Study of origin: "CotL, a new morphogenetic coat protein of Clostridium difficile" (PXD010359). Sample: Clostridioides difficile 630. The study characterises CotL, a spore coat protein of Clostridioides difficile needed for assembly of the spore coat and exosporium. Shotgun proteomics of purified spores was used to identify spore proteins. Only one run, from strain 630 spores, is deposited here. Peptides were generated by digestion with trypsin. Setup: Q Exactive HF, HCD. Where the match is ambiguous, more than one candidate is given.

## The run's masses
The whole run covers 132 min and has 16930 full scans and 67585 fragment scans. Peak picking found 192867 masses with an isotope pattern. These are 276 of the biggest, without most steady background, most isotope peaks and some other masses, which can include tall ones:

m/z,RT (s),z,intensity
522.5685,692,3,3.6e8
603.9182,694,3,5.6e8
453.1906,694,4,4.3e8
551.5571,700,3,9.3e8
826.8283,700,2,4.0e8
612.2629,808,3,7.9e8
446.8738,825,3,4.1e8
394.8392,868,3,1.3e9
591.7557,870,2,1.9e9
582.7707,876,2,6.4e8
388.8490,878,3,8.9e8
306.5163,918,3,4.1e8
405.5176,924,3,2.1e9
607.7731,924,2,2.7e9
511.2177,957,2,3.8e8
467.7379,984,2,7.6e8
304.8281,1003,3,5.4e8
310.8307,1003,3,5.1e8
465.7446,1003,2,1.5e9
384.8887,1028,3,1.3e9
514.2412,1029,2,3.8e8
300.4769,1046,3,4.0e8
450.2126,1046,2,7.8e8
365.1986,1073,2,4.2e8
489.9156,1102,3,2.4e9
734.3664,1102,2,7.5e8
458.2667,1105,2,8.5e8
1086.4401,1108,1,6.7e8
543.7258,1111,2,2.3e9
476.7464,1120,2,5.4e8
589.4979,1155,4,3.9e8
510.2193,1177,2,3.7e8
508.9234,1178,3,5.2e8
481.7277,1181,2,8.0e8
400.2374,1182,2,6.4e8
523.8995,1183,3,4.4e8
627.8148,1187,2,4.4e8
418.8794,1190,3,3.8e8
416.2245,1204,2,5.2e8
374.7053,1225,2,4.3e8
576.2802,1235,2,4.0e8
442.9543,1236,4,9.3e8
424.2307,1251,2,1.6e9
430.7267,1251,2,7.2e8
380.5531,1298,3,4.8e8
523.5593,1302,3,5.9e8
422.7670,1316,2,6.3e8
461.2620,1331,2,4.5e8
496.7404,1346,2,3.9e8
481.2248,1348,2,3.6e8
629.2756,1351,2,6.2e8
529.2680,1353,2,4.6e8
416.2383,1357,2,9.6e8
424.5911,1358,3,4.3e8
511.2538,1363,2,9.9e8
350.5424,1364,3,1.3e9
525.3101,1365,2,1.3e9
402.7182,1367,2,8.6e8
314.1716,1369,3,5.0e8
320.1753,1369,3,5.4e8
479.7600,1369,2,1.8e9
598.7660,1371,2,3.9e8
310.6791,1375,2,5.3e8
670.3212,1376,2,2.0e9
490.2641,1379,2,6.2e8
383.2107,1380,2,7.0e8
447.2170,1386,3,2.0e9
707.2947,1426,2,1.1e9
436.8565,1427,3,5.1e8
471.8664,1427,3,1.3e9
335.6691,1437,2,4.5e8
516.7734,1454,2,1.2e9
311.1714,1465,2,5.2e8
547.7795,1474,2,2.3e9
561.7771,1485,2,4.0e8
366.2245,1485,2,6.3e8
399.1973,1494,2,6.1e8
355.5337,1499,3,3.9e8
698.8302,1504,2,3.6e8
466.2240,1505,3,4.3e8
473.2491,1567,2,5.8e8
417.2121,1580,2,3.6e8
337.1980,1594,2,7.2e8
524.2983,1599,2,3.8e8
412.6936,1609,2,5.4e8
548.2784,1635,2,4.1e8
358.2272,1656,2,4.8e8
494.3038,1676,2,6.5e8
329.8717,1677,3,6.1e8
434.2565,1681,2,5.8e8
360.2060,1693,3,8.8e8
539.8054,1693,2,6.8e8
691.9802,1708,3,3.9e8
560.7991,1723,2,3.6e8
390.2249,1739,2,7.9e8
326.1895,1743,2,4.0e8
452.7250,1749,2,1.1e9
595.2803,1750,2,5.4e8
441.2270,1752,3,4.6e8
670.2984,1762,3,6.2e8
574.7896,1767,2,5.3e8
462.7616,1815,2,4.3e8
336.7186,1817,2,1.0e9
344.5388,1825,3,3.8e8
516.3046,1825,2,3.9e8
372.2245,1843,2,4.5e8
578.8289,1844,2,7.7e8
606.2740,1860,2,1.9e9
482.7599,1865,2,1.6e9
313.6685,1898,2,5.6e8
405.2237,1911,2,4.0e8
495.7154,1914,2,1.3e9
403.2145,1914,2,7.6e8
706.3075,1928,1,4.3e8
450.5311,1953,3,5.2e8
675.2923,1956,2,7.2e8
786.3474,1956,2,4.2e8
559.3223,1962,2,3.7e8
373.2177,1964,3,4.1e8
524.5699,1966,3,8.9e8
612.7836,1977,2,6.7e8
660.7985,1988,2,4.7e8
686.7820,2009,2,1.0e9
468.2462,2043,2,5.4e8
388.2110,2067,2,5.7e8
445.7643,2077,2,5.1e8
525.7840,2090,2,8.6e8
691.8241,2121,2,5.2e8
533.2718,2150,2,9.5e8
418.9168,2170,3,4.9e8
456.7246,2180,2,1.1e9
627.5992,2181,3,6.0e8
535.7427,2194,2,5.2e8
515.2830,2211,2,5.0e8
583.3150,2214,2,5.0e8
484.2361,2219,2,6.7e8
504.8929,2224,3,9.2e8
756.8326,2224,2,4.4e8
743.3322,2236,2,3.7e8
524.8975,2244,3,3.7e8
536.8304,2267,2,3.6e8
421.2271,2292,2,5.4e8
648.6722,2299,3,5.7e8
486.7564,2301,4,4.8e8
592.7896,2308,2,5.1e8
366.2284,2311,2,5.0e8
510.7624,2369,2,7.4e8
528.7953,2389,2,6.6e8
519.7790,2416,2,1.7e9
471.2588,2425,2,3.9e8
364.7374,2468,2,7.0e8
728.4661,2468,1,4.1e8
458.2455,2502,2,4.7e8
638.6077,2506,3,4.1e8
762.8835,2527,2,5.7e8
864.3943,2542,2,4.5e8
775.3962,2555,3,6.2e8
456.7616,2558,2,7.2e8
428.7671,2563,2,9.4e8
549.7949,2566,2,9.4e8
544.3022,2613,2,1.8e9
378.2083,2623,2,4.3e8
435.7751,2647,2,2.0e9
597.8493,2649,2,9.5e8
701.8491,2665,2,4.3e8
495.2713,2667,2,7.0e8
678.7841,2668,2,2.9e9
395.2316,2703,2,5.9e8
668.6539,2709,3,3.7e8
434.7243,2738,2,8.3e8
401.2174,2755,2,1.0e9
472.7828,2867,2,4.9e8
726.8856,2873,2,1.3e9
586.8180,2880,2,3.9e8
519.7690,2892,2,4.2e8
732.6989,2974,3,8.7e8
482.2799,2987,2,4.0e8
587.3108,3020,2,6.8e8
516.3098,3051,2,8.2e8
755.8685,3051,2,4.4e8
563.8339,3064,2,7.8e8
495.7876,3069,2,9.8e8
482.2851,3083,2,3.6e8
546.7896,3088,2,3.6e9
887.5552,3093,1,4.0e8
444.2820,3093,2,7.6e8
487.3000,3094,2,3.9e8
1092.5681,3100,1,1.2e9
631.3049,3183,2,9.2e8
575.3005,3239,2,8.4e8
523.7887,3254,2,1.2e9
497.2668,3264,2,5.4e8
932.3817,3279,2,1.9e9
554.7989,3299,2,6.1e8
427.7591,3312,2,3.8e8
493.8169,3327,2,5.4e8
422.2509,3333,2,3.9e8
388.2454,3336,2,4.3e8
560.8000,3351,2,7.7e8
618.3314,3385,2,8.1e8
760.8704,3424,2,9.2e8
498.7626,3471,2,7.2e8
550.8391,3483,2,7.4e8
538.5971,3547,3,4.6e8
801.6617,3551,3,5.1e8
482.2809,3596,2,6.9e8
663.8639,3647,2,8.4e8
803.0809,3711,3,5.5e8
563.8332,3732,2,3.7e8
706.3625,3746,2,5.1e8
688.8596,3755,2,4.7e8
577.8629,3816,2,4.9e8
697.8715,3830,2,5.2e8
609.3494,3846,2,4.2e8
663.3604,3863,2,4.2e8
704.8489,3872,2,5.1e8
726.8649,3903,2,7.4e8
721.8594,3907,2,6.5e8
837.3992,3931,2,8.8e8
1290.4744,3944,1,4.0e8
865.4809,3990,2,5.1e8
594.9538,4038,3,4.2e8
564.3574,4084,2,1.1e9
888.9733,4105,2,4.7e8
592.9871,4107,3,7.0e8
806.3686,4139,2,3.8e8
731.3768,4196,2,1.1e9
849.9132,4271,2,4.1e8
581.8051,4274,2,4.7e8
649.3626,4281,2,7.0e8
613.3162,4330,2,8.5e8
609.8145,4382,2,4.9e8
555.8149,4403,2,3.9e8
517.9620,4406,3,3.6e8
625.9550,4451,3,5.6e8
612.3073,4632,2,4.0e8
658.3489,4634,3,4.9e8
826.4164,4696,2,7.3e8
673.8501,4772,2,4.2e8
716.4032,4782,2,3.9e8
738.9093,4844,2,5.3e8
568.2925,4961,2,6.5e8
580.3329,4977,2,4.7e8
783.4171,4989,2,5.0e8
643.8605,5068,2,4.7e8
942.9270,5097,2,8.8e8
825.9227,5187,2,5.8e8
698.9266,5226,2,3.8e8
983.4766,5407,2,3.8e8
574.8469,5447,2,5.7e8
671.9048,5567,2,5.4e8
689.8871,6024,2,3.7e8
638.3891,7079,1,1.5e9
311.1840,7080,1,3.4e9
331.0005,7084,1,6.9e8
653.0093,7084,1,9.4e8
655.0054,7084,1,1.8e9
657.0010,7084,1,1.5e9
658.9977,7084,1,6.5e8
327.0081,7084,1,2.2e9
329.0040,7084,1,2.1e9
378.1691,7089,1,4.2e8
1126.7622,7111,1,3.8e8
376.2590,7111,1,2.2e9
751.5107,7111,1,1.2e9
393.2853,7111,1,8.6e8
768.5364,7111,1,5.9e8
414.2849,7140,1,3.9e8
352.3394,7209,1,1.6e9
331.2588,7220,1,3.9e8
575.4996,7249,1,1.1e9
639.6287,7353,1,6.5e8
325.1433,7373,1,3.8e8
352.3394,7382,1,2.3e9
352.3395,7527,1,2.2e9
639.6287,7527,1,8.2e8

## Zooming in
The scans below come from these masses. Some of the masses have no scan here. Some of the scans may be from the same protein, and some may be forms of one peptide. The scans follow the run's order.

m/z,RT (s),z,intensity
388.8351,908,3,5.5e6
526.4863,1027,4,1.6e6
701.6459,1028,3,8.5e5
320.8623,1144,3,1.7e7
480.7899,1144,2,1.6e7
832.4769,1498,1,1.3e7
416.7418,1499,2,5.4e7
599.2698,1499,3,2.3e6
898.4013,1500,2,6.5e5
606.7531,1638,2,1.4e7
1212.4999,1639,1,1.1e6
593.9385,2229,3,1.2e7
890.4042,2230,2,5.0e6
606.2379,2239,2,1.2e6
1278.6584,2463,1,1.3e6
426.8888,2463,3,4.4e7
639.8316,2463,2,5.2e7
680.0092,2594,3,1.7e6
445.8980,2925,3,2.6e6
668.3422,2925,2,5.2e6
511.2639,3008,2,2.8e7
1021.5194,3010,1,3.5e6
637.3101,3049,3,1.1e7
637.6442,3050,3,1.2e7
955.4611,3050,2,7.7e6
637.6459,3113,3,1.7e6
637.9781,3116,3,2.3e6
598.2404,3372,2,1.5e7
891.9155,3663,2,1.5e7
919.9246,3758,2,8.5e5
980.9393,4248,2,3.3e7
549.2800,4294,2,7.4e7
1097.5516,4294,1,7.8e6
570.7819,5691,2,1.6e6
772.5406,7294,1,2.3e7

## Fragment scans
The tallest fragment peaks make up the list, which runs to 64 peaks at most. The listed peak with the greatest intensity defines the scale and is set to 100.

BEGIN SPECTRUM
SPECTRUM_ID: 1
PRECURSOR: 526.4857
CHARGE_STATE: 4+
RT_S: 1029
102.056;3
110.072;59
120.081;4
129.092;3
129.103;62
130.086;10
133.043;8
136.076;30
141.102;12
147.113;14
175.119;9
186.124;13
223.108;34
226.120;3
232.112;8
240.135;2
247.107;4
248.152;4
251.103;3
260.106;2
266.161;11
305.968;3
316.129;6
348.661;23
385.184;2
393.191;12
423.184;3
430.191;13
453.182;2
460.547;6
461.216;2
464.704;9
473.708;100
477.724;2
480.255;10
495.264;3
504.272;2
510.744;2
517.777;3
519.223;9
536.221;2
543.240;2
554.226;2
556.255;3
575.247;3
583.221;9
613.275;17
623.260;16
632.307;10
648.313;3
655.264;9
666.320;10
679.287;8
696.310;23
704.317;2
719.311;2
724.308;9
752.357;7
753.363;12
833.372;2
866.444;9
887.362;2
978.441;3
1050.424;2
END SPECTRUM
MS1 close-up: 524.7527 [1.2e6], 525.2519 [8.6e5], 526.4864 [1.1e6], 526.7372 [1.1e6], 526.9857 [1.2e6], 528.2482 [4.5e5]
Best match: HKVDADKC(cam)VGC(cam)HLC(cam)M(ox)EK (very strong)
Peaks accounted for: {"129.103": "y1-H2O", "110.072": "Imm-H", "696.310": "y5", "348.661": "y5^2", "623.260": "y10-CH4SO^2", "147.113": "y1", "430.191": "internal DADK", "266.161": "b2", "130.086": "y1-NH3", "666.320": "b6", "480.255": "b4", "632.307": "y5-CH4SO", "583.221": "y4", "655.264": "y10^2", "519.223": "y4-CH4SO", "679.287": "y5-NH3", "133.043": "Imm-C(cam)", "752.357": "b13-NH3^2", "248.152": "b2-H2O", "575.247": "y9^2", "102.056": "Imm-E", "648.313": "b6-H2O", "423.184": "y3", "704.317": "b12^2", "719.311": "y11^2", "833.372": "y6", "1050.424": "y8", "477.724": "b8^2"}

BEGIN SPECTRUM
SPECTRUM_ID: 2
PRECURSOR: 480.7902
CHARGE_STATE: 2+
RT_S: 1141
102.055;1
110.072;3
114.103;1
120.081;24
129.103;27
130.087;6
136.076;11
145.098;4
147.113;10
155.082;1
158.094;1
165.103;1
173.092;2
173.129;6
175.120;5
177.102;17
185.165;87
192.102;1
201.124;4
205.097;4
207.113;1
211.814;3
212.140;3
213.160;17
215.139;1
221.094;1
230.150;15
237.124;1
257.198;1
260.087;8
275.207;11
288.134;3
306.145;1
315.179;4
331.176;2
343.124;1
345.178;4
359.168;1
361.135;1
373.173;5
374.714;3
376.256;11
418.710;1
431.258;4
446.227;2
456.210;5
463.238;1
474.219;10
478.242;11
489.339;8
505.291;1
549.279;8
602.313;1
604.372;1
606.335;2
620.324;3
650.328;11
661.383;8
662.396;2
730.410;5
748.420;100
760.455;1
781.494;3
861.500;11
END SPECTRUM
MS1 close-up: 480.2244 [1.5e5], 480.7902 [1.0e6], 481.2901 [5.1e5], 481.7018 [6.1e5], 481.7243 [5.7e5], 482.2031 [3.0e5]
Best match: VISGDITKK (very strong)
Peaks accounted for: {"748.420": "y7", "185.165": "a2", "129.103": "y1-H2O", "213.160": "b2", "230.150": "internal TK", "376.256": "y3", "861.500": "y8", "275.207": "y2", "147.113": "y1", "661.383": "y6", "489.339": "y4", "260.087": "internal SGD", "173.129": "internal IS-CO", "130.087": "y1-NH3", "373.173": "internal ISGD", "730.410": "y7-H2O", "431.258": "y8^2", "201.124": "internal IS", "374.714": "y7^2", "212.140": "internal TK-H2O", "215.139": "internal IT", "604.372": "y5", "257.198": "y2-H2O"}

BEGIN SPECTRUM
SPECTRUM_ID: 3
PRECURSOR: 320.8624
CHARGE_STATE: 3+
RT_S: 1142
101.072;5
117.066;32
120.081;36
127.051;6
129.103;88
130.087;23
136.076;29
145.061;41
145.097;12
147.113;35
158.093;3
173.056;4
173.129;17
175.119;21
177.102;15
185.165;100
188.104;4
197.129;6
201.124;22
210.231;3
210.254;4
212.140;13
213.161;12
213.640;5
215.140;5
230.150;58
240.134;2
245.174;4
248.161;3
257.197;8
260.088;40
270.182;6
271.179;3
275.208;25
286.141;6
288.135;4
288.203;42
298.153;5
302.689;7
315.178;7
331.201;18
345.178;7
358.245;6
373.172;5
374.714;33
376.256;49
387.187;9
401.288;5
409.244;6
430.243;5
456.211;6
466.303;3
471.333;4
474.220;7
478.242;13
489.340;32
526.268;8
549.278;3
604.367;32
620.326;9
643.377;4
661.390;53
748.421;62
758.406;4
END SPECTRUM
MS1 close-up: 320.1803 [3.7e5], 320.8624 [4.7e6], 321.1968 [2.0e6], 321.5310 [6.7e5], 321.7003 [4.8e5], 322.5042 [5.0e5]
Same neutral mass as scan 2, in a different charge state and at about the same time. Shared peaks include scan 2's y1, y2, y3, y4, y5, y6, y7 and y7^2.
Best match: VISGDITKK (very strong)
Peaks accounted for: {"185.165": "a2", "129.103": "y1-H2O", "748.421": "y7", "230.150": "internal TK", "661.390": "y6", "376.256": "y3", "145.061": "internal SG", "260.088": "internal SGD", "147.113": "y1", "374.714": "y7^2", "489.340": "y4", "604.367": "y5", "117.066": "internal SG-CO", "275.208": "y2", "130.087": "y1-NH3", "201.124": "internal IS", "331.201": "y6^2", "173.129": "internal IS-CO", "212.140": "internal TK-H2O", "213.161": "b2", "387.187": "internal GDIT", "257.197": "y2-H2O", "302.689": "y5^2", "127.051": "internal SG-H2O", "358.245": "y3-H2O", "197.129": "internal IT-H2O", "286.141": "internal GDI", "373.172": "internal ISGD", "215.140": "internal IT", "643.377": "y6-H2O", "471.333": "y4-H2O", "173.056": "internal GD", "245.174": "y4^2"}

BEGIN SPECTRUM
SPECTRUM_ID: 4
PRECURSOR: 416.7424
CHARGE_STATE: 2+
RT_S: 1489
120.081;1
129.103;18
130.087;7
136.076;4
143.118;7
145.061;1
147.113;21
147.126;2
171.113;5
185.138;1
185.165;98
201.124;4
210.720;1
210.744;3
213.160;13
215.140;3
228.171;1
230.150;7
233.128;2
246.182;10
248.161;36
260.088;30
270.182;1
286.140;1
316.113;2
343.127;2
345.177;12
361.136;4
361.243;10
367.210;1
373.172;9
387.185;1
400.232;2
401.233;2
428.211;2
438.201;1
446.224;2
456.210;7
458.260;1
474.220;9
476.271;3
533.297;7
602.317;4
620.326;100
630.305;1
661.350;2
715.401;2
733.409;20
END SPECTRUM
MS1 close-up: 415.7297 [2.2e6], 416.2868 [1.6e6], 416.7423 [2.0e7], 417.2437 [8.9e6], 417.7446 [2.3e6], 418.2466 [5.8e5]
Relative to scan 3, the neutral mass is about 128.10 Da lighter. The peaks in common include that scan's b2 and y1. Moved by the same mass: that scan's y3 to 248.161 (y2 here), y4 to 361.243 (y3 here), y5 to 476.271 (y4 here), y6 to 533.297 (y5 here), y7 to 620.326 (y6 here).
Best match: VISGDITK (very strong)
Peaks accounted for: {"620.326": "y6", "185.165": "a2", "248.161": "y2", "260.088": "internal SGD", "147.113": "y1", "733.409": "y7", "129.103": "y1-H2O", "213.160": "b2", "361.243": "y3", "373.172": "internal ISGD", "230.150": "y2-H2O", "533.297": "y5", "130.087": "y1-NH3", "602.317": "y6-H2O", "201.124": "internal IS", "476.271": "y4", "215.140": "internal IT", "715.401": "y7-H2O", "145.061": "internal SG", "387.185": "internal GDIT", "286.140": "internal GDI", "367.210": "y7^2", "458.260": "y4-H2O"}

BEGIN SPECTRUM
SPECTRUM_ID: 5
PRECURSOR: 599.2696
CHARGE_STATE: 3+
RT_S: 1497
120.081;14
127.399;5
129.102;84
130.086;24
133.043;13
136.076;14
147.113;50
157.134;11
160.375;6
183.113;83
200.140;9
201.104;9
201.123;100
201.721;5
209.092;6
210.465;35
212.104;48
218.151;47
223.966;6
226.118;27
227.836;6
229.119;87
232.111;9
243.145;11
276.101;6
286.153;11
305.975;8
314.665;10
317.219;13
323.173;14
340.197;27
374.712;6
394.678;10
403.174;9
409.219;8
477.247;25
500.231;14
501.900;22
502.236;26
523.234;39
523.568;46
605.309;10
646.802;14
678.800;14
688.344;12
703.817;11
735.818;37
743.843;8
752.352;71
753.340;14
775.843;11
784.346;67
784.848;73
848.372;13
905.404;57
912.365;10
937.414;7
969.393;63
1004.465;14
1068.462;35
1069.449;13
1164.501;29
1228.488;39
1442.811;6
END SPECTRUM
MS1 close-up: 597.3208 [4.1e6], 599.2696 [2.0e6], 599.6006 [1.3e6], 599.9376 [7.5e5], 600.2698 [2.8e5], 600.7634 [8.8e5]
Best match: IDPNKC(cam)VGC(cam)M(ox)QC(cam)VAK (very strong)
Peaks accounted for: {"201.123": "a2", "229.119": "b2", "129.102": "y1-H2O", "784.848": "y13^2 iso1", "752.352": "y6", "784.346": "y13^2", "969.393": "y8", "905.404": "y8-CH4SO", "147.113": "y1", "212.104": "internal PN", "218.151": "y2", "523.568": "y13^3 iso1", "1228.488": "y10", "523.234": "y13^3", "735.818": "y12^2", "1068.462": "y9", "1164.501": "y10-CH4SO", "340.197": "internal PNK", "477.247": "y4", "130.086": "y1-NH3", "500.231": "internal PNKC(cam)", "1004.465": "y9-CH4SO", "678.800": "y11^2", "646.802": "y11-CH4SO^2", "133.043": "Imm-C(cam)", "317.219": "y3", "848.372": "y7-CH4SO", "688.344": "y6-CH4SO", "703.817": "y12-CH4SO^2", "775.843": "y13-NH3^2", "243.145": "internal NK", "605.309": "y5", "912.365": "y7", "200.140": "y2-H2O", "403.174": "internal NKC(cam)", "276.101": "internal M(ox)Q"}

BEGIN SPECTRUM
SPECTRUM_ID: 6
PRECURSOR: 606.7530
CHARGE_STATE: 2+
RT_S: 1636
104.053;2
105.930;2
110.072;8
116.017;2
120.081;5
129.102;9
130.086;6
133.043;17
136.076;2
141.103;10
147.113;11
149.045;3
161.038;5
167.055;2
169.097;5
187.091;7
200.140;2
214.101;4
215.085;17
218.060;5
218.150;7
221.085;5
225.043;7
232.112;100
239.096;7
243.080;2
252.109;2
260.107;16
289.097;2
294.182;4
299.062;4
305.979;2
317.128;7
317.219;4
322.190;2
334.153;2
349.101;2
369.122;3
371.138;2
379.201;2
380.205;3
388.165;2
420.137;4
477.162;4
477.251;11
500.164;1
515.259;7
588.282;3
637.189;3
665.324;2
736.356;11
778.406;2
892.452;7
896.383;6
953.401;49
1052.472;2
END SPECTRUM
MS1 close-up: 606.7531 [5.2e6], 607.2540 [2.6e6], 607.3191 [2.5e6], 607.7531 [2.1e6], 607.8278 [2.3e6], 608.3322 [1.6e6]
Relative to scan 5, this peptide measures about 583.30 Da lighter. The peaks in common include that scan's y1, y2, y3 and y4.
Best match: C(cam)VGC(cam)MQC(cam)VAK (very strong)
Peaks accounted for: {"232.112": "a2", "953.401": "y8", "133.043": "a1", "260.107": "b2", "736.356": "y6", "147.113": "y1", "477.251": "y4", "129.102": "y1-H2O", "317.128": "b3", "218.150": "y2", "130.086": "y1-NH3", "896.383": "y7", "218.060": "internal GC(cam)", "420.137": "internal C(cam)MQ", "477.162": "b4", "317.219": "y3", "588.282": "y5-NH3", "1052.472": "y9", "289.097": "internal QC(cam)", "349.101": "internal GC(cam)M", "388.165": "internal QC(cam)V", "104.053": "Imm-M", "200.140": "y2-H2O"}

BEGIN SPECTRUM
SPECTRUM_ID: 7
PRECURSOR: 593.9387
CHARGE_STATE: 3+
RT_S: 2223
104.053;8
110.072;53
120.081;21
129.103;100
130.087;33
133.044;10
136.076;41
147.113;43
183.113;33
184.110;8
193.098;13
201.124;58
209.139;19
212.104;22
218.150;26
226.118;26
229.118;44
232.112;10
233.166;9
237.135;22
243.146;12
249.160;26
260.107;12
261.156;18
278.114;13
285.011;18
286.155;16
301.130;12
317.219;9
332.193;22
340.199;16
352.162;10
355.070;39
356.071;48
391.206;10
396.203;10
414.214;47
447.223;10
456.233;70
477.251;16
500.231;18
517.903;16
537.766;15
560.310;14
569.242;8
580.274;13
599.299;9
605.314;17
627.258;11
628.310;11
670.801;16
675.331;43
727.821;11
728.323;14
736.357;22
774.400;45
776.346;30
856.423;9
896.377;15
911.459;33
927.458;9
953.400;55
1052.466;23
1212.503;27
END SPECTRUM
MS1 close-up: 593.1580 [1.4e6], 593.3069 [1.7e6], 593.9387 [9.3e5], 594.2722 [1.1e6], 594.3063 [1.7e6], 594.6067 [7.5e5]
Against scan 5, the neutral mass is about 15.99 Da lighter. Shared peaks include that scan's b2, y1, y2, y3, y4 and y5. Shifted by that mass: that scan's y6 to 736.357, y7 to 896.377, y8 to 953.400, y9 to 1052.466, y10 to 1212.503.
Best match: IDPNKC(cam)VGC(cam)MQC(cam)VAK (very strong)
Peaks accounted for: {"129.103": "y1-H2O", "201.124": "a2", "953.400": "y8", "414.214": "b7^2", "229.118": "b2", "147.113": "y1", "130.087": "y1-NH3", "776.346": "y13^2", "1212.503": "y10", "218.150": "y2", "1052.466": "y9", "736.357": "y6", "500.231": "internal PNKC(cam)", "605.314": "y5", "477.251": "y4", "340.199": "internal PNK", "670.801": "y11^2", "517.903": "y13^3", "896.377": "y7", "728.323": "y12^2 iso1", "727.821": "y12^2", "133.044": "Imm-C(cam)", "599.299": "internal PNKC(cam)V", "317.219": "y3", "104.053": "Imm-M"}

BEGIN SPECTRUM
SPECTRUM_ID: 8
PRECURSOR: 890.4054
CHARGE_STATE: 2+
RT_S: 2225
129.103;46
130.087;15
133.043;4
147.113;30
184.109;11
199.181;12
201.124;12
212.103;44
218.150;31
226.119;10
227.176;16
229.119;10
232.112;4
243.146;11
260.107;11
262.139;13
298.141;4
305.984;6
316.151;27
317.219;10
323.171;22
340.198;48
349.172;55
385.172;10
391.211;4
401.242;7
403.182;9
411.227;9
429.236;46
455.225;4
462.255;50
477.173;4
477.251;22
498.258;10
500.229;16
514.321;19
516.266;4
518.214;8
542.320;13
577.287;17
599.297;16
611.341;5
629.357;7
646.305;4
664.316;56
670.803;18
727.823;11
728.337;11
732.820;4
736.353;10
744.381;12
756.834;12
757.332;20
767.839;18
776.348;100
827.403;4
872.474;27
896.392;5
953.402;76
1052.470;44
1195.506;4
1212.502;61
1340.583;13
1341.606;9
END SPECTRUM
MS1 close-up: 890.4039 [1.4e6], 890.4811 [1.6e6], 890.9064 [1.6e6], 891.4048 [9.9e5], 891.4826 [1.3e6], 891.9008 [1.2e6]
Same neutral mass as scan 7, in a different charge state and at about the same time. The peaks in common include that scan's y6, y7, y8, y9, y10, y11^2, y12^2 and y13^2.
Best match: IDPNKC(cam)VGC(cam)MQC(cam)VAK (very strong)
Peaks accounted for: {"776.348": "y13^2", "953.402": "y8", "1212.502": "y10", "340.198": "internal PNK", "129.103": "y1-H2O", "212.103": "internal PN", "1052.470": "y9", "218.150": "y2", "147.113": "y1", "477.251": "y4", "767.839": "y13-NH3^2", "670.803": "y11^2", "599.297": "internal PNKC(cam)V", "500.229": "internal PNKC(cam)", "130.087": "y1-NH3", "1340.583": "y11", "201.124": "a2", "728.337": "b6", "243.146": "internal NK", "260.107": "internal C(cam)V", "184.109": "internal PN-CO", "727.823": "y12^2", "317.219": "y3", "736.353": "y6", "229.119": "b2", "896.392": "y7", "455.225": "internal DPNK", "827.403": "b7", "232.112": "internal C(cam)V-CO", "133.043": "Imm-C(cam)"}

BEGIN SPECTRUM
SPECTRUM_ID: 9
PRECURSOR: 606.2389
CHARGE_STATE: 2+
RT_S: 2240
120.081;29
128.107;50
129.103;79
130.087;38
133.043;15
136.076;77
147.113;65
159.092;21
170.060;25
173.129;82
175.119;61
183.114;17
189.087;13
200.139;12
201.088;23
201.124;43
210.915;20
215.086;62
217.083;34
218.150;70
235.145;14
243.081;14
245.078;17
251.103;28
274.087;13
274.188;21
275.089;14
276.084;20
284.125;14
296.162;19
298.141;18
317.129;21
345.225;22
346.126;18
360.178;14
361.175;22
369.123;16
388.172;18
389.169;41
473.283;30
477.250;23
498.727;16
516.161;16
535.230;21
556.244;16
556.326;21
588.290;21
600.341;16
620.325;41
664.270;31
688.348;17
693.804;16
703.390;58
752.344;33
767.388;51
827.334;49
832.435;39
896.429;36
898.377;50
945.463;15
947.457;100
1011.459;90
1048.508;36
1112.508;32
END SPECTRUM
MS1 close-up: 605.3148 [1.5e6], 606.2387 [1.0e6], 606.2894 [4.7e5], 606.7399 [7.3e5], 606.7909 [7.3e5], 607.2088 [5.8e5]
Compared with scan 6, the neutral mass is about 1.03 Da lighter. Recurring here: scan 6's y1, y2 and y4.
Best match: C(pyrocam)VGC(cam)M(ox)QC(cam)VAK (moderate)
Peaks accounted for: {"129.103": "y1-H2O", "218.150": "y2", "147.113": "y1", "215.086": "a2", "201.124": "y2-NH3", "130.087": "y1-NH3", "752.344": "y6", "477.250": "y4", "688.348": "y6-CH4SO", "133.043": "Imm-C(cam)", "243.081": "b2", "200.139": "y2-H2O"}

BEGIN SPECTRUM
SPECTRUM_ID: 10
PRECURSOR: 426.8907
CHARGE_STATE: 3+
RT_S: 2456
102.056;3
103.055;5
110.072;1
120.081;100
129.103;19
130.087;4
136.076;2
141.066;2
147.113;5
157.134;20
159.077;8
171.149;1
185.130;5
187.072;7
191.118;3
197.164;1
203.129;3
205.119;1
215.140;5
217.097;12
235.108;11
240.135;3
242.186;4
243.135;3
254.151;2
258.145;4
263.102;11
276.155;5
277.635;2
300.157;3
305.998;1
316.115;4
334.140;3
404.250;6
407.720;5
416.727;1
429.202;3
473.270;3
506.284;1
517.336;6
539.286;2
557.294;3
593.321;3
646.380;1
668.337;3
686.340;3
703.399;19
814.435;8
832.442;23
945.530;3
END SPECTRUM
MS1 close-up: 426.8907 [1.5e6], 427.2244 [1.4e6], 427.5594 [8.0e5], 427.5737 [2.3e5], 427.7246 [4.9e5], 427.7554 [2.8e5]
Best match: FDAIEGELKEK (very strong)
Peaks accounted for: {"120.081": "Imm-F", "832.442": "y7", "157.134": "internal AI-CO", "129.103": "y1-H2O", "703.399": "y6", "235.108": "a2", "263.102": "b2", "814.435": "y7-H2O", "159.077": "internal DA-CO", "187.072": "internal DA", "517.336": "y4", "404.250": "y3", "147.113": "y1", "407.720": "y7-H2O^2", "185.130": "internal AI", "276.155": "y2", "215.140": "internal IE-CO", "242.186": "internal LK", "130.087": "y1-NH3", "316.115": "internal EGE", "258.145": "y2-H2O", "300.157": "internal DAI", "102.056": "Imm-E", "243.135": "internal IE", "334.140": "b3", "945.530": "y8", "557.294": "y10-H2O^2", "429.202": "internal DAIE", "473.270": "y8^2", "646.380": "y5", "416.727": "y7^2"}

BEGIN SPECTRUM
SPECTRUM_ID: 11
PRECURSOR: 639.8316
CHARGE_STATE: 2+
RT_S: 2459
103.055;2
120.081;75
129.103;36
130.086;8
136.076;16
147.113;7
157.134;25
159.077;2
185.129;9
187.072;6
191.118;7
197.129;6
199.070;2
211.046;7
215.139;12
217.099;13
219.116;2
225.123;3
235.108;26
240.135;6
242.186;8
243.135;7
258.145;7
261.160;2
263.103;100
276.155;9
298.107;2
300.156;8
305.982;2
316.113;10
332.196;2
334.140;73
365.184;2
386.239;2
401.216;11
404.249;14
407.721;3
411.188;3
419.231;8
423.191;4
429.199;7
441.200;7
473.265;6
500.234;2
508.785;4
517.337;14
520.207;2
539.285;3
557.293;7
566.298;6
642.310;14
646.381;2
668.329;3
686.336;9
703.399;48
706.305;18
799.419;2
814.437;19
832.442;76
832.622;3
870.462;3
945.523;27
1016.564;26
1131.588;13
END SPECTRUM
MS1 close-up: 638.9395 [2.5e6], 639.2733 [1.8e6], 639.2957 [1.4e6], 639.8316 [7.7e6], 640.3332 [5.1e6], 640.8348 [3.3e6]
The same neutral mass as scan 10, in a different charge state and at about the same time. The peaks in common include scan 10's y2, y3, y4, y5, y6, y7, y8 and y8^2.
Best match: FDAIEGELKEK (very strong)
Peaks accounted for: {"263.103": "b2", "832.442": "y7", "120.081": "Imm-F", "334.140": "b3", "703.399": "y6", "129.103": "y1-H2O", "945.523": "y8", "235.108": "a2", "1016.564": "y9", "157.134": "internal AI-CO", "814.437": "y7-H2O", "404.249": "y3", "517.337": "y4", "1131.588": "y10", "215.139": "internal IE-CO", "316.113": "internal EGE", "185.129": "internal AI", "276.155": "y2", "130.086": "y1-NH3", "300.156": "internal DAI", "242.186": "internal LK", "429.199": "internal DAIE", "243.135": "internal IE", "557.293": "y10-H2O^2", "258.145": "y2-H2O", "147.113": "y1", "187.072": "internal DA", "473.265": "y8^2", "566.298": "y10^2", "508.785": "y9^2", "225.123": "internal IE-H2O", "407.721": "y7-H2O^2", "646.381": "y5", "386.239": "y3-H2O", "159.077": "internal DA-CO"}

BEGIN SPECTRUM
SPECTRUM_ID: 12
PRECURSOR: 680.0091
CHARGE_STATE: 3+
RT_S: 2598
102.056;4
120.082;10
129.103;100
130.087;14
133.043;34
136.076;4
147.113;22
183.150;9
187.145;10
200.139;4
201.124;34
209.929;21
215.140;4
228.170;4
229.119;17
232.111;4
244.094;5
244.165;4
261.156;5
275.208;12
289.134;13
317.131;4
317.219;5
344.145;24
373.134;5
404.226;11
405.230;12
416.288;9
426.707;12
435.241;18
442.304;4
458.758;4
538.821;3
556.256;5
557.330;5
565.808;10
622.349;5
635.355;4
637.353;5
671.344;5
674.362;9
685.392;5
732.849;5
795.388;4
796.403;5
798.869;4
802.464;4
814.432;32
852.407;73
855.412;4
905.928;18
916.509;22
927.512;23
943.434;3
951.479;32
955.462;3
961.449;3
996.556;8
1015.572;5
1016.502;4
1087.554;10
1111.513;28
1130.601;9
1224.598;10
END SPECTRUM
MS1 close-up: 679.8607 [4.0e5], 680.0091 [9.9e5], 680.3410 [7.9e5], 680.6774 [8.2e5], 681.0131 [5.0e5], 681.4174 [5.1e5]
Best match: KVTIDQELC(cam)VGC(cam)TVC(cam)KK (very strong)
Peaks accounted for: {"129.103": "y1-H2O", "852.407": "y7", "133.043": "Imm-C(cam)", "201.124": "internal VT", "951.479": "y8", "814.432": "b7", "1111.513": "y9", "927.512": "b8", "147.113": "y1", "435.241": "y3", "905.928": "y15^2", "229.119": "internal ID", "130.087": "y1-NH3", "289.134": "internal C(cam)K", "275.208": "y2", "426.707": "y7^2", "1087.554": "b9", "1224.598": "y10", "187.145": "internal TI-CO", "244.094": "internal DQ", "556.256": "y9^2", "685.392": "b6", "557.330": "b5", "373.134": "internal DQE", "102.056": "Imm-E", "795.388": "y6", "228.170": "b2", "635.355": "y5", "317.131": "internal C(cam)VG", "798.869": "y13^2", "855.412": "y14^2", "442.304": "b4", "215.140": "internal TI", "955.462": "y16^2"}

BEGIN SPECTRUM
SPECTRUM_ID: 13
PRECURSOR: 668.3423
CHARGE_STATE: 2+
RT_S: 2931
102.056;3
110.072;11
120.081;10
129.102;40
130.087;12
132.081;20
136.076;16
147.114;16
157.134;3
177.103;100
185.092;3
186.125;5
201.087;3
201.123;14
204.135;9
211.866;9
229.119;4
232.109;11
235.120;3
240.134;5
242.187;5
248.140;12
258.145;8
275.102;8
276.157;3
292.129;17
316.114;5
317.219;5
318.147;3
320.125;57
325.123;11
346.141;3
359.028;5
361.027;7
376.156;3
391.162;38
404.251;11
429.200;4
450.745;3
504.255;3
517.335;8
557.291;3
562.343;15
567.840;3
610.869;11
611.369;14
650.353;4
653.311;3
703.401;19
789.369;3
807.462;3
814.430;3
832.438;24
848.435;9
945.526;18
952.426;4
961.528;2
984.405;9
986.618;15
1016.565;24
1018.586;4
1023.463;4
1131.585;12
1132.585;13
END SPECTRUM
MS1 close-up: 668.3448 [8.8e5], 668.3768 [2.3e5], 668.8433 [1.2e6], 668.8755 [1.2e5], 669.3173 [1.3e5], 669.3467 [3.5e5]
Compared with scan 10, this peptide measures about 57.02 Da heavier. Shared peaks include that scan's y1, y2, y3, y4, y6, y7 and y8. Shifted by that mass: that scan's b2 to 320.125, b3 to 391.162.
Best match: (cam)-FDAIEGELKEK (strong)
Peaks accounted for: {"177.103": "a1", "320.125": "b2", "129.102": "y1-H2O", "391.162": "b3", "1016.565": "y9", "832.438": "y7", "703.401": "y6", "945.526": "y8", "292.129": "a2", "147.114": "y1", "1132.585": "y10 iso1", "130.087": "y1-NH3", "1131.585": "y10", "404.251": "y3", "120.081": "Imm-F", "517.335": "y4", "258.145": "y2-H2O", "316.114": "internal EGE", "242.187": "internal LK", "429.200": "internal DAIE", "102.056": "Imm-E", "814.430": "y7-H2O", "276.157": "y2", "557.291": "y10-H2O^2"}

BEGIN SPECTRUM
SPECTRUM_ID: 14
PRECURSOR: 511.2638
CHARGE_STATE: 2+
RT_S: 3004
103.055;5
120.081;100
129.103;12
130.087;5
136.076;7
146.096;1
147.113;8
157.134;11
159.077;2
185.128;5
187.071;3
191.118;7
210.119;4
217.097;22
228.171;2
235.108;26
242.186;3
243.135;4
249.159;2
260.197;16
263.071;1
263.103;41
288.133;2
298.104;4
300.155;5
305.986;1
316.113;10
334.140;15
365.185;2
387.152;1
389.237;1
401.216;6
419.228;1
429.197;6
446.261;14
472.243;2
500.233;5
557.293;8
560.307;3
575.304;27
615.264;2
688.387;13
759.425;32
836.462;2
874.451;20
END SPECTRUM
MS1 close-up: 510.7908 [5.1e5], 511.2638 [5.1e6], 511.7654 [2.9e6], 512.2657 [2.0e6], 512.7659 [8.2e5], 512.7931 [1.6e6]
Compared with scan 11, this peptide measures about 257.14 Da lighter. Shared peaks include that scan's b2, b3 and y1. Moved by the same mass: that scan's y4 to 260.197 (y2 here), y5 to 389.237 (y3 here), y6 to 446.261 (y4 here), y7 to 575.304 (y5 here), y8 to 688.387 (y6 here).
Best match: FDAIEGELK (very strong)
Peaks accounted for: {"120.081": "Imm-F", "263.103": "b2", "759.425": "y7", "575.304": "y5", "235.108": "a2", "874.451": "y8", "260.197": "y2", "334.140": "b3", "446.261": "y4", "688.387": "y6", "129.103": "y1-H2O", "157.134": "internal AI-CO", "316.113": "internal EGE", "557.293": "y5-H2O", "147.113": "y1", "429.197": "internal DAIE", "185.128": "internal AI", "300.155": "internal DAI", "130.087": "y1-NH3", "298.104": "internal EGE-H2O", "243.135": "internal IE", "187.071": "internal DA", "242.186": "y2-H2O", "159.077": "internal DA-CO", "389.237": "y3"}

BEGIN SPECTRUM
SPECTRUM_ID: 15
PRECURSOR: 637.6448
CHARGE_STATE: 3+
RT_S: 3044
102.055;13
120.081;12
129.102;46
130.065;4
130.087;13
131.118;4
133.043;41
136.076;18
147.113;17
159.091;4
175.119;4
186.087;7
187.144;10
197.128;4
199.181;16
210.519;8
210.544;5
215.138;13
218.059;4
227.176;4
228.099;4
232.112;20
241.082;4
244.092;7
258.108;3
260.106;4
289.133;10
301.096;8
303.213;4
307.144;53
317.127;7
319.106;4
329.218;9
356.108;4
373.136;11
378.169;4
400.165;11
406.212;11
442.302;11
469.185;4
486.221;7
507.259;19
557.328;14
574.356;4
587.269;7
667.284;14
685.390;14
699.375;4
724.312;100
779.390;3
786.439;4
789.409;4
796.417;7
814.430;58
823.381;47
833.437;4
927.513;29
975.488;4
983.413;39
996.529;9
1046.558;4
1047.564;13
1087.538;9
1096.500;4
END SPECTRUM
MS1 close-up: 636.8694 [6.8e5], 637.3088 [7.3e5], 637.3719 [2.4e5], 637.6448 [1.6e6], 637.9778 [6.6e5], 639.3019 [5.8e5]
Best match: KVTIDQELC(cam)VGC(cam)TVC(cam)K as its M+1 isotope (very strong)
Peaks accounted for: {"724.312": "y6", "814.430": "b7", "307.144": "y2", "823.381": "y7", "129.102": "y1-H2O", "133.043": "Imm-C(cam)", "983.413": "y8", "927.513": "b8", "232.112": "internal C(cam)V-CO", "507.259": "y4", "147.113": "y1", "667.284": "y5", "557.328": "b5", "685.390": "b6", "130.087": "y1-NH3", "215.138": "internal TI", "102.055": "Imm-E", "406.212": "y3", "442.302": "b4", "373.136": "internal DQE", "289.133": "y2-H2O", "187.144": "internal TI-CO", "1087.538": "b9", "329.218": "b3", "301.096": "internal GC(cam)T-H2O", "796.417": "b7-H2O", "244.092": "internal DQ", "317.127": "internal C(cam)VG", "486.221": "internal IDQE", "260.106": "internal C(cam)V", "319.106": "internal GC(cam)T", "197.128": "internal TI-H2O", "786.439": "a7", "1096.500": "y9", "218.059": "internal GC(cam)", "258.108": "internal QE"}

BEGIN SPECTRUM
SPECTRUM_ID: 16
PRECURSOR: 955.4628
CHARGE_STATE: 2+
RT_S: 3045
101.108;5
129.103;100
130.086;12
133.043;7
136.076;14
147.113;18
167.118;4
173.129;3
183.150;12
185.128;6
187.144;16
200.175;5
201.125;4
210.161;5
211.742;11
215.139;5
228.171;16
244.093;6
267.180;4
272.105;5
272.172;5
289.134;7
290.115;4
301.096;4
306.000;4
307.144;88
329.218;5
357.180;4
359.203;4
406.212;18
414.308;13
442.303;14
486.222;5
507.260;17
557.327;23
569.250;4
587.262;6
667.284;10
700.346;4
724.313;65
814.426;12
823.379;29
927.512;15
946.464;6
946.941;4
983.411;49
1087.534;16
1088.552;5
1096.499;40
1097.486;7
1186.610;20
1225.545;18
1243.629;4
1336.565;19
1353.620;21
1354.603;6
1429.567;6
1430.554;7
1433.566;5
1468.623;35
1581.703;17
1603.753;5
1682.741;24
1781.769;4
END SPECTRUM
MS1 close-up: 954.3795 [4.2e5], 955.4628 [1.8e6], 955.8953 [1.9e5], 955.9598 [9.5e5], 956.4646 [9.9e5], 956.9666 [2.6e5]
Against scan 12, this peptide measures about 128.09 Da lighter. Shared peaks include that scan's b2, b4, b5, b7, b8, b9 and y1. Shifted by that mass: scan 12's y3 to 307.144 (y2 here), y5 to 507.260 (y4 here), y6 to 667.284 (y5 here), y7 to 724.313 (y6 here), y8 to 823.379 (y7 here).
Best match: KVTIDQELC(cam)VGC(cam)TVC(cam)K (very strong)
Peaks accounted for: {"129.103": "y1-H2O", "307.144": "y2", "724.313": "y6", "983.411": "y8", "1096.499": "y9", "1468.623": "y12", "823.379": "y7", "1682.741": "y14", "557.327": "b5", "1186.610": "b10", "1336.565": "y11-NH3", "1225.545": "y10", "406.212": "y3", "147.113": "y1", "1581.703": "y13", "507.260": "y4", "1087.534": "b9", "187.144": "internal TI-CO", "228.171": "b2", "927.512": "b8", "442.303": "b4", "414.308": "a4", "130.086": "y1-NH3", "814.426": "b7", "667.284": "y5", "133.043": "Imm-C(cam)", "289.134": "y2-H2O", "946.464": "precursor-H2O^2", "244.093": "internal DQ", "200.175": "a2", "101.108": "a1", "210.161": "b2-H2O", "329.218": "b3", "486.222": "internal IDQE", "215.139": "internal TI", "201.125": "internal VT", "1243.629": "b11", "357.180": "internal IDQ", "290.115": "y2-NH3", "946.941": "precursor-NH3^2", "173.129": "internal VT-CO"}

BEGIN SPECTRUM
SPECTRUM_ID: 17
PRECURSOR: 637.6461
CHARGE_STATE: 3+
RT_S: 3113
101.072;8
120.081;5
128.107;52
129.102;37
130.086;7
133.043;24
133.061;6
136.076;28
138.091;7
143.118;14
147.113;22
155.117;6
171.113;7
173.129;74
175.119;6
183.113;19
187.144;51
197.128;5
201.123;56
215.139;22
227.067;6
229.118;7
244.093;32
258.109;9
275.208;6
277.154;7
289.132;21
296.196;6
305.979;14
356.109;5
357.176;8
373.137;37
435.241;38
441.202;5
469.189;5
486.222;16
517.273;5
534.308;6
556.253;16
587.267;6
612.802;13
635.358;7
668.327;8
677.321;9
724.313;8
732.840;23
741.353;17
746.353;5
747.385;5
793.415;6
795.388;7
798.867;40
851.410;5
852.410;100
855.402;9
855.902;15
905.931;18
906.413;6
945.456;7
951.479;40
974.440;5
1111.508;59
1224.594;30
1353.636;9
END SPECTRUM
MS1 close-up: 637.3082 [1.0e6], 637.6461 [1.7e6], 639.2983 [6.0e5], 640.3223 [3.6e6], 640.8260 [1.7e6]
Best match: VTIDQELC(cam)VGC(cam)TVC(cam)KK as its M+1 isotope (very strong)
Peaks accounted for: {"852.410": "y7", "173.129": "a2", "1111.508": "y9", "201.123": "b2", "187.144": "internal TI-CO", "798.867": "y13^2", "951.479": "y8", "435.241": "y3", "129.102": "y1-H2O", "373.137": "internal DQE", "244.093": "internal DQ", "1224.594": "y10", "133.043": "Imm-C(cam)", "732.840": "y12-NH3^2", "147.113": "y1", "215.139": "internal TI", "289.132": "internal C(cam)K", "183.113": "b2-H2O", "905.931": "y15^2", "741.353": "y12^2", "556.253": "y9^2", "486.222": "internal IDQE", "855.902": "y14^2 iso1", "612.802": "y10^2", "1353.636": "y11", "855.402": "y14^2", "677.321": "y11^2", "258.109": "internal QE", "357.176": "internal IDQ", "101.072": "Imm-Q", "668.327": "b6-H2O", "229.118": "internal ID", "130.086": "y1-NH3", "795.388": "y6", "635.358": "y5", "534.308": "y4", "296.196": "b3-H2O", "275.208": "y2", "197.128": "internal TI-H2O"}

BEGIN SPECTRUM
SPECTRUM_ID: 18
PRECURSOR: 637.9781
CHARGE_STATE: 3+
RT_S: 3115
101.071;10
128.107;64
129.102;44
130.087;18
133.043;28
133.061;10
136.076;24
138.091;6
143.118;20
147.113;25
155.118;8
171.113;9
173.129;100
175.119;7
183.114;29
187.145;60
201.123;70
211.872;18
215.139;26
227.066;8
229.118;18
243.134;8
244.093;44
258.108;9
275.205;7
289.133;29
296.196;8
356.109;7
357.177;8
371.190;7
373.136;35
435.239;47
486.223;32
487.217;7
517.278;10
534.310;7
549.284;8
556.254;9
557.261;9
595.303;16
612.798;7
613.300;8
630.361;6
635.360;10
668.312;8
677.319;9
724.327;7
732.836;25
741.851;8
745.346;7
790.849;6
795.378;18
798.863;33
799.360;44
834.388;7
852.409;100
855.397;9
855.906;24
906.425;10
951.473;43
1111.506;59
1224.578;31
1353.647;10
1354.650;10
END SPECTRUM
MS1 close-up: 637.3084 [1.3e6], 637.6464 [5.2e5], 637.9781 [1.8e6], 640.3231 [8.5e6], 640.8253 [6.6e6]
Best match: VTIDQELC(cam)VGC(cam)TVC(cam)KK as its M+2 isotope (strong)
Peaks accounted for: {"852.409": "y7", "173.129": "a2", "201.123": "b2", "187.145": "internal TI-CO", "1111.506": "y9", "435.239": "y3", "799.360": "y13^2 iso1", "129.102": "y1-H2O", "244.093": "internal DQ", "951.473": "y8", "373.136": "internal DQE", "798.863": "y13^2", "486.223": "internal IDQE", "1224.578": "y10", "289.133": "internal C(cam)K", "183.114": "b2-H2O", "133.043": "Imm-C(cam)", "215.139": "internal TI", "732.836": "y12-NH3^2", "147.113": "y1", "855.906": "y14^2 iso1", "130.087": "y1-NH3", "229.118": "internal ID", "795.378": "y6", "1354.650": "y11 iso1", "1353.647": "y11", "101.071": "Imm-Q", "517.278": "y4-NH3", "635.360": "y5", "855.397": "y14^2", "258.108": "internal QE", "556.254": "y9^2", "677.319": "y11^2", "357.177": "internal IDQ", "668.312": "b6-H2O", "243.134": "internal EL", "613.300": "y10^2 iso1", "296.196": "b3-H2O", "612.798": "y10^2", "371.190": "internal QEL", "534.310": "y4", "834.388": "y7-H2O", "275.205": "y2"}

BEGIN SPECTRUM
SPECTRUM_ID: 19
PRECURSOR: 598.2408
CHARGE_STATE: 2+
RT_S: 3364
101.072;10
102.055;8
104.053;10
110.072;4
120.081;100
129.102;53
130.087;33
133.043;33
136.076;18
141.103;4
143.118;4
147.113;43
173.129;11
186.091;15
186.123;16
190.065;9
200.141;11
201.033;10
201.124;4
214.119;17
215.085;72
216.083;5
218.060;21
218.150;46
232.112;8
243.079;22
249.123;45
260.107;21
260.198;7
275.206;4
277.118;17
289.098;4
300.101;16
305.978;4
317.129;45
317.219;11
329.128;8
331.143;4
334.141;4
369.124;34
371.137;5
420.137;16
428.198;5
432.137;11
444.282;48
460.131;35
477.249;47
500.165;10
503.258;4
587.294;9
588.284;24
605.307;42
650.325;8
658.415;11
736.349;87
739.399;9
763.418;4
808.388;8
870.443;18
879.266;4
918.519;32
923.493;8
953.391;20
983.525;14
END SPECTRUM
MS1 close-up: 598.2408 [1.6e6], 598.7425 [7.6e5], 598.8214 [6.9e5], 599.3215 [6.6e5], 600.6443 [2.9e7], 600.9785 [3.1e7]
Compared with scan 6, this peptide measures about 17.02 Da lighter. Recurring here: scan 6's y1, y2, y3, y4 and y6. Shifted by that mass: that scan's b2 to 243.079, b3 to 300.101, b4 to 460.131.
Best match: C(pyrocam)VGC(cam)MQC(cam)VAK (moderate)
Peaks accounted for: {"736.349": "y6", "215.085": "a2", "129.102": "y1-H2O", "477.249": "y4", "218.150": "y2", "317.129": "internal VGC(cam)", "147.113": "y1", "605.307": "y5", "460.131": "b4", "133.043": "Imm-C(cam)", "130.087": "y1-NH3", "588.284": "y5-NH3", "243.079": "b2", "218.060": "internal GC(cam)", "260.107": "internal MQ", "300.101": "b3", "420.137": "internal C(cam)MQ", "317.219": "y3", "432.137": "a4", "200.141": "y2-H2O", "104.053": "Imm-M", "101.072": "Imm-Q", "190.065": "internal GC(cam)-CO", "232.112": "internal MQ-CO", "331.143": "internal C(cam)VA", "289.098": "internal QC(cam)", "201.124": "y2-NH3", "879.266": "b7"}

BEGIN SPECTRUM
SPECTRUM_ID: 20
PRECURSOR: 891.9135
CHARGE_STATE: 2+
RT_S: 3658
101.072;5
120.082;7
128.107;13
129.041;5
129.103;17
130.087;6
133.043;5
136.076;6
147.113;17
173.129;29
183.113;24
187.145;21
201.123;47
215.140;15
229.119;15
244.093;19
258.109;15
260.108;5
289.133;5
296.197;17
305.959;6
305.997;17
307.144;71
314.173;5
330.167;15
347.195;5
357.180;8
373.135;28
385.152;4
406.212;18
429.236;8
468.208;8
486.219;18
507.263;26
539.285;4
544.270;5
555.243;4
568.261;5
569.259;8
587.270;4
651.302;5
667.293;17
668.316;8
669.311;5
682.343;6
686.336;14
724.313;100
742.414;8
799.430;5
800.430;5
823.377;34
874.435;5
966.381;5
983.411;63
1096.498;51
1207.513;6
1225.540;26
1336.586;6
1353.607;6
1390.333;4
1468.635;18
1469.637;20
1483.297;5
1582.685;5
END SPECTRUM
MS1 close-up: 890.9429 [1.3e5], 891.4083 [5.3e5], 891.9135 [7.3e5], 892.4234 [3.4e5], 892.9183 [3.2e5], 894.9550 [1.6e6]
Best match: VTIDQELC(cam)VGC(cam)TVC(cam)K as its M+1 isotope (very strong)
Peaks accounted for: {"724.313": "y6", "307.144": "y2", "983.411": "y8", "1096.498": "y9", "201.123": "b2", "823.377": "y7", "173.129": "a2", "373.135": "internal DQE", "1225.540": "y10", "507.263": "y4", "183.113": "b2-H2O", "187.145": "internal TI-CO", "1469.637": "y12 iso1", "244.093": "internal DQ", "486.219": "internal IDQE", "1468.635": "y12", "406.212": "y3", "296.197": "b3-H2O", "147.113": "y1", "129.103": "y1-H2O", "667.293": "y5", "215.140": "internal TI", "330.167": "internal TID", "229.119": "internal ID", "258.109": "internal QE", "686.336": "b6", "429.236": "b4", "357.180": "internal IDQ", "668.316": "b6-H2O", "130.087": "y1-NH3", "1336.586": "y11-NH3", "1207.513": "y10-H2O", "1353.607": "y11", "669.311": "b6-NH3", "289.133": "y2-H2O", "800.430": "b7 iso1", "799.430": "b7", "133.043": "Imm-C(cam)", "260.108": "internal C(cam)V", "101.072": "Imm-Q", "966.381": "y8-NH3", "539.285": "b5-H2O"}

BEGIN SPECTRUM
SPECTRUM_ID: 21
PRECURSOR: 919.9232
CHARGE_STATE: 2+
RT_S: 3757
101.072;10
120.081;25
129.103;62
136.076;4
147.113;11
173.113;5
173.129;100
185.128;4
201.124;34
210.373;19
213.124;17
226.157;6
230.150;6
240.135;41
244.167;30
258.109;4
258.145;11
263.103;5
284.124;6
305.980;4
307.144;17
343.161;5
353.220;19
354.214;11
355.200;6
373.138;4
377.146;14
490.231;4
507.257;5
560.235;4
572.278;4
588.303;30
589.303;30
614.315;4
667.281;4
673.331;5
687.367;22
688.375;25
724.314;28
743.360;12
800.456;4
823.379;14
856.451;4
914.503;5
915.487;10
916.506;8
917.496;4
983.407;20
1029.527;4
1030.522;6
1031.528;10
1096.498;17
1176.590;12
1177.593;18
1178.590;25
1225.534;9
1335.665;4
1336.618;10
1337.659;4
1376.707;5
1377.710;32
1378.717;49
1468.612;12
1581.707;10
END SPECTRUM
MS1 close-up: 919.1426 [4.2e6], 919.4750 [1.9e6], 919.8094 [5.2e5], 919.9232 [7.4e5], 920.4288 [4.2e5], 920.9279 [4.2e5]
Against scan 16, the neutral mass is about 71.08 Da lighter. The peaks in common include scan 16's y5, y6, y7, y8, y9, y10, y12 and y13. Moved by the same mass: that scan's b3 to 258.145 (b2 here), b7 to 743.360 (b6 here), b8 to 856.451 (b7 here).
Best match: (cam)-VTIDQELC(cam)VGC(cam)TVC(cam)K (moderate)
Peaks accounted for: {"129.103": "a1", "240.135": "b2-H2O", "724.314": "y6", "983.407": "y8", "353.220": "b3-H2O", "307.144": "y2", "1096.498": "y9", "823.379": "y7", "743.360": "b6", "1468.612": "y12", "147.113": "y1", "258.145": "b2", "1581.707": "y13", "101.072": "Imm-Q", "1225.534": "y10", "230.150": "a2", "507.257": "y4", "667.281": "y5", "373.138": "internal DQE", "490.231": "y4-NH3", "856.451": "b7", "614.315": "b5"}

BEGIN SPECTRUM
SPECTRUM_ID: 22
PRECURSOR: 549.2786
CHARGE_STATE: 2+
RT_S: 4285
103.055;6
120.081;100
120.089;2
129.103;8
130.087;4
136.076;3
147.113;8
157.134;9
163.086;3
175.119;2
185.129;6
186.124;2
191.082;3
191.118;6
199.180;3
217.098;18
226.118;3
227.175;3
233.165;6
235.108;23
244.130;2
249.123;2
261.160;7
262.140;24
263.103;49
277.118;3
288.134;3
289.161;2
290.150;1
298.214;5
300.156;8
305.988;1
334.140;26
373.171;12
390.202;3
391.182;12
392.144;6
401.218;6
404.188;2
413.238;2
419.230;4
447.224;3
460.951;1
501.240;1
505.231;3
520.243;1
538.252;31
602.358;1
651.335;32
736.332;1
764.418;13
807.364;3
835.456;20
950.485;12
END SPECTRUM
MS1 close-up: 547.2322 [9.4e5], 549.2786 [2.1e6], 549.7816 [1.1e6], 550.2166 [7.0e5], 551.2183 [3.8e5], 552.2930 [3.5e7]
Best match: FDAIIFEDK (very strong)
Peaks accounted for: {"120.081": "Imm-F", "263.103": "b2", "651.335": "y5", "538.252": "y4", "334.140": "b3", "262.140": "y2", "235.108": "a2", "835.456": "y7", "764.418": "y6", "373.171": "y3-H2O", "950.485": "y8", "391.182": "y3", "157.134": "internal AI-CO", "300.156": "internal DAI", "129.103": "y1-H2O", "147.113": "y1", "261.160": "internal IF", "233.165": "internal IF-CO", "392.144": "internal FED", "185.129": "internal AI", "298.214": "internal AII", "130.087": "y1-NH3", "419.230": "a4", "505.231": "internal IFED", "447.224": "b4", "199.180": "internal II-CO", "390.202": "internal IFE", "277.118": "internal FE", "227.175": "internal II", "244.130": "y2-H2O", "413.238": "internal DAII", "249.123": "internal FE-CO", "520.243": "y4-H2O"}

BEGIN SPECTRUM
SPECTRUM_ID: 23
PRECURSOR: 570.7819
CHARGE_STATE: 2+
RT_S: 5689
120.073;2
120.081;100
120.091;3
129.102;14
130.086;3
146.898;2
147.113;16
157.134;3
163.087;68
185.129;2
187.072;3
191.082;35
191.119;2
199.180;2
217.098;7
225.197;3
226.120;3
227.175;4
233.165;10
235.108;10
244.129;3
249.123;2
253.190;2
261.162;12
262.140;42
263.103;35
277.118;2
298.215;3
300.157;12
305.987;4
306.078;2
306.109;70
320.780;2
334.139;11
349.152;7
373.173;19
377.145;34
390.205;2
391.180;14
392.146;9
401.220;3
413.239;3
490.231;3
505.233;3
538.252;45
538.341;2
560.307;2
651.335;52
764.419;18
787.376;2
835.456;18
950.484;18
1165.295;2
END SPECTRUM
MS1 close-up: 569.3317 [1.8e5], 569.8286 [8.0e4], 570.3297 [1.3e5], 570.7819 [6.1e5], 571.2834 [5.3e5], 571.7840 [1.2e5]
Relative to scan 22, the neutral mass is about 43.01 Da heavier. The peaks in common include scan 22's y1, y2, y3, y4, y5, y6, y7 and y8. Moved by the same mass: scan 22's b2 to 306.109, b3 to 377.145, b4 to 490.231.
Best match: (carb)-FDAIIFEDK (strong)
Peaks accounted for: {"120.081": "Imm-F", "306.109": "b2", "163.087": "a1", "651.335": "y5", "538.252": "y4", "262.140": "y2", "191.082": "b1", "377.145": "b3", "373.173": "y3-H2O", "835.456": "y7", "950.484": "y8", "764.419": "y6", "147.113": "y1", "391.180": "y3", "129.102": "y1-H2O", "300.157": "internal DAI", "261.162": "internal IF", "233.165": "internal IF-CO", "392.146": "internal FED", "349.152": "a3", "227.175": "internal II", "490.231": "b4", "298.215": "internal AII", "244.129": "y2-H2O", "130.086": "y1-NH3", "505.233": "internal IFED", "187.072": "internal DA", "157.134": "internal AI-CO", "413.239": "internal DAII", "277.118": "internal FE", "185.129": "internal AI", "249.123": "internal FE-CO", "390.205": "internal IFE", "199.180": "internal II-CO"}

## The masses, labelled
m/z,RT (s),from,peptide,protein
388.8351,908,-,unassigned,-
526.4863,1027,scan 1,HKVDADKC(cam)VGC(cam)HLC(cam)M(ox)EK,rnfB
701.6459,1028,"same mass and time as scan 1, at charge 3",HKVDADKC(cam)VGC(cam)HLC(cam)M(ox)EK,rnfB
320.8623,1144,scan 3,VISGDITKK,rnfB
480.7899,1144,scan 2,VISGDITKK,rnfB
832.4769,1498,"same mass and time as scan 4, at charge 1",VISGDITK,rnfB
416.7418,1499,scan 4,VISGDITK,rnfB
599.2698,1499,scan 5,IDPNKC(cam)VGC(cam)M(ox)QC(cam)VAK,rnfB
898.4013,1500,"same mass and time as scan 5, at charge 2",IDPNKC(cam)VGC(cam)M(ox)QC(cam)VAK,rnfB
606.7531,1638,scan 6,C(cam)VGC(cam)MQC(cam)VAK,rnfB
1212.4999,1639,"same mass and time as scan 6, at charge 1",C(cam)VGC(cam)MQC(cam)VAK,rnfB
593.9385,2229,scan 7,IDPNKC(cam)VGC(cam)MQC(cam)VAK,rnfB
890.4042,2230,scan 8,IDPNKC(cam)VGC(cam)MQC(cam)VAK,rnfB
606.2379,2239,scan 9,C(pyrocam)VGC(cam)M(ox)QC(cam)VAK (uncertain),"rnfB, if the peptide is right"
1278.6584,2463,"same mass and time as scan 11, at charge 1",FDAIEGELKEK,rnfB
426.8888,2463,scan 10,FDAIEGELKEK,rnfB
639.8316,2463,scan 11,FDAIEGELKEK,rnfB
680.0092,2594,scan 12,KVTIDQELC(cam)VGC(cam)TVC(cam)KK,rnfB
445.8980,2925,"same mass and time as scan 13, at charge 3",(cam)-FDAIEGELKEK,rnfB
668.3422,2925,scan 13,(cam)-FDAIEGELKEK,rnfB
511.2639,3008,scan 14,FDAIEGELK,rnfB
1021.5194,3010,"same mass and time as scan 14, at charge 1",FDAIEGELK,rnfB
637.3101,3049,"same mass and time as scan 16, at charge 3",KVTIDQELC(cam)VGC(cam)TVC(cam)K,rnfB
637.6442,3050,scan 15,KVTIDQELC(cam)VGC(cam)TVC(cam)K as its M+1 isotope,rnfB
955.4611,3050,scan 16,KVTIDQELC(cam)VGC(cam)TVC(cam)K,rnfB
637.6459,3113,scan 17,VTIDQELC(cam)VGC(cam)TVC(cam)KK as its M+1 isotope,rnfB
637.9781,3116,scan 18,VTIDQELC(cam)VGC(cam)TVC(cam)KK as its M+2 isotope,rnfB
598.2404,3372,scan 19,C(pyrocam)VGC(cam)MQC(cam)VAK (uncertain),"rnfB, if the peptide is right"
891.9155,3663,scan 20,VTIDQELC(cam)VGC(cam)TVC(cam)K as its M+1 isotope,rnfB
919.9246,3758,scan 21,(cam)-VTIDQELC(cam)VGC(cam)TVC(cam)K (uncertain),"rnfB, if the peptide is right"
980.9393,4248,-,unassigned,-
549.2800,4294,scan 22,FDAIIFEDK,rnfB
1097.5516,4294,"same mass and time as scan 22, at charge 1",FDAIIFEDK,rnfB
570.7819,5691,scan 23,(carb)-FDAIIFEDK,rnfB
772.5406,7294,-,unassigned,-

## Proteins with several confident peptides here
- Scans 1, 2, 3, 4, 5, 6, 7, 8, 10, 11, 12, 13, 14, 15, 16, 17, 18, 20, 22 and 23: 12 peptides of Ion-translocating oxidoreductase complex subunit B (rnfB, Q18B01). These scans cover residues 228-236, 240-254, 259-267, 269-285 and 289-316 of its 325 residues. Scans 9, 19 and 21 may belong here too.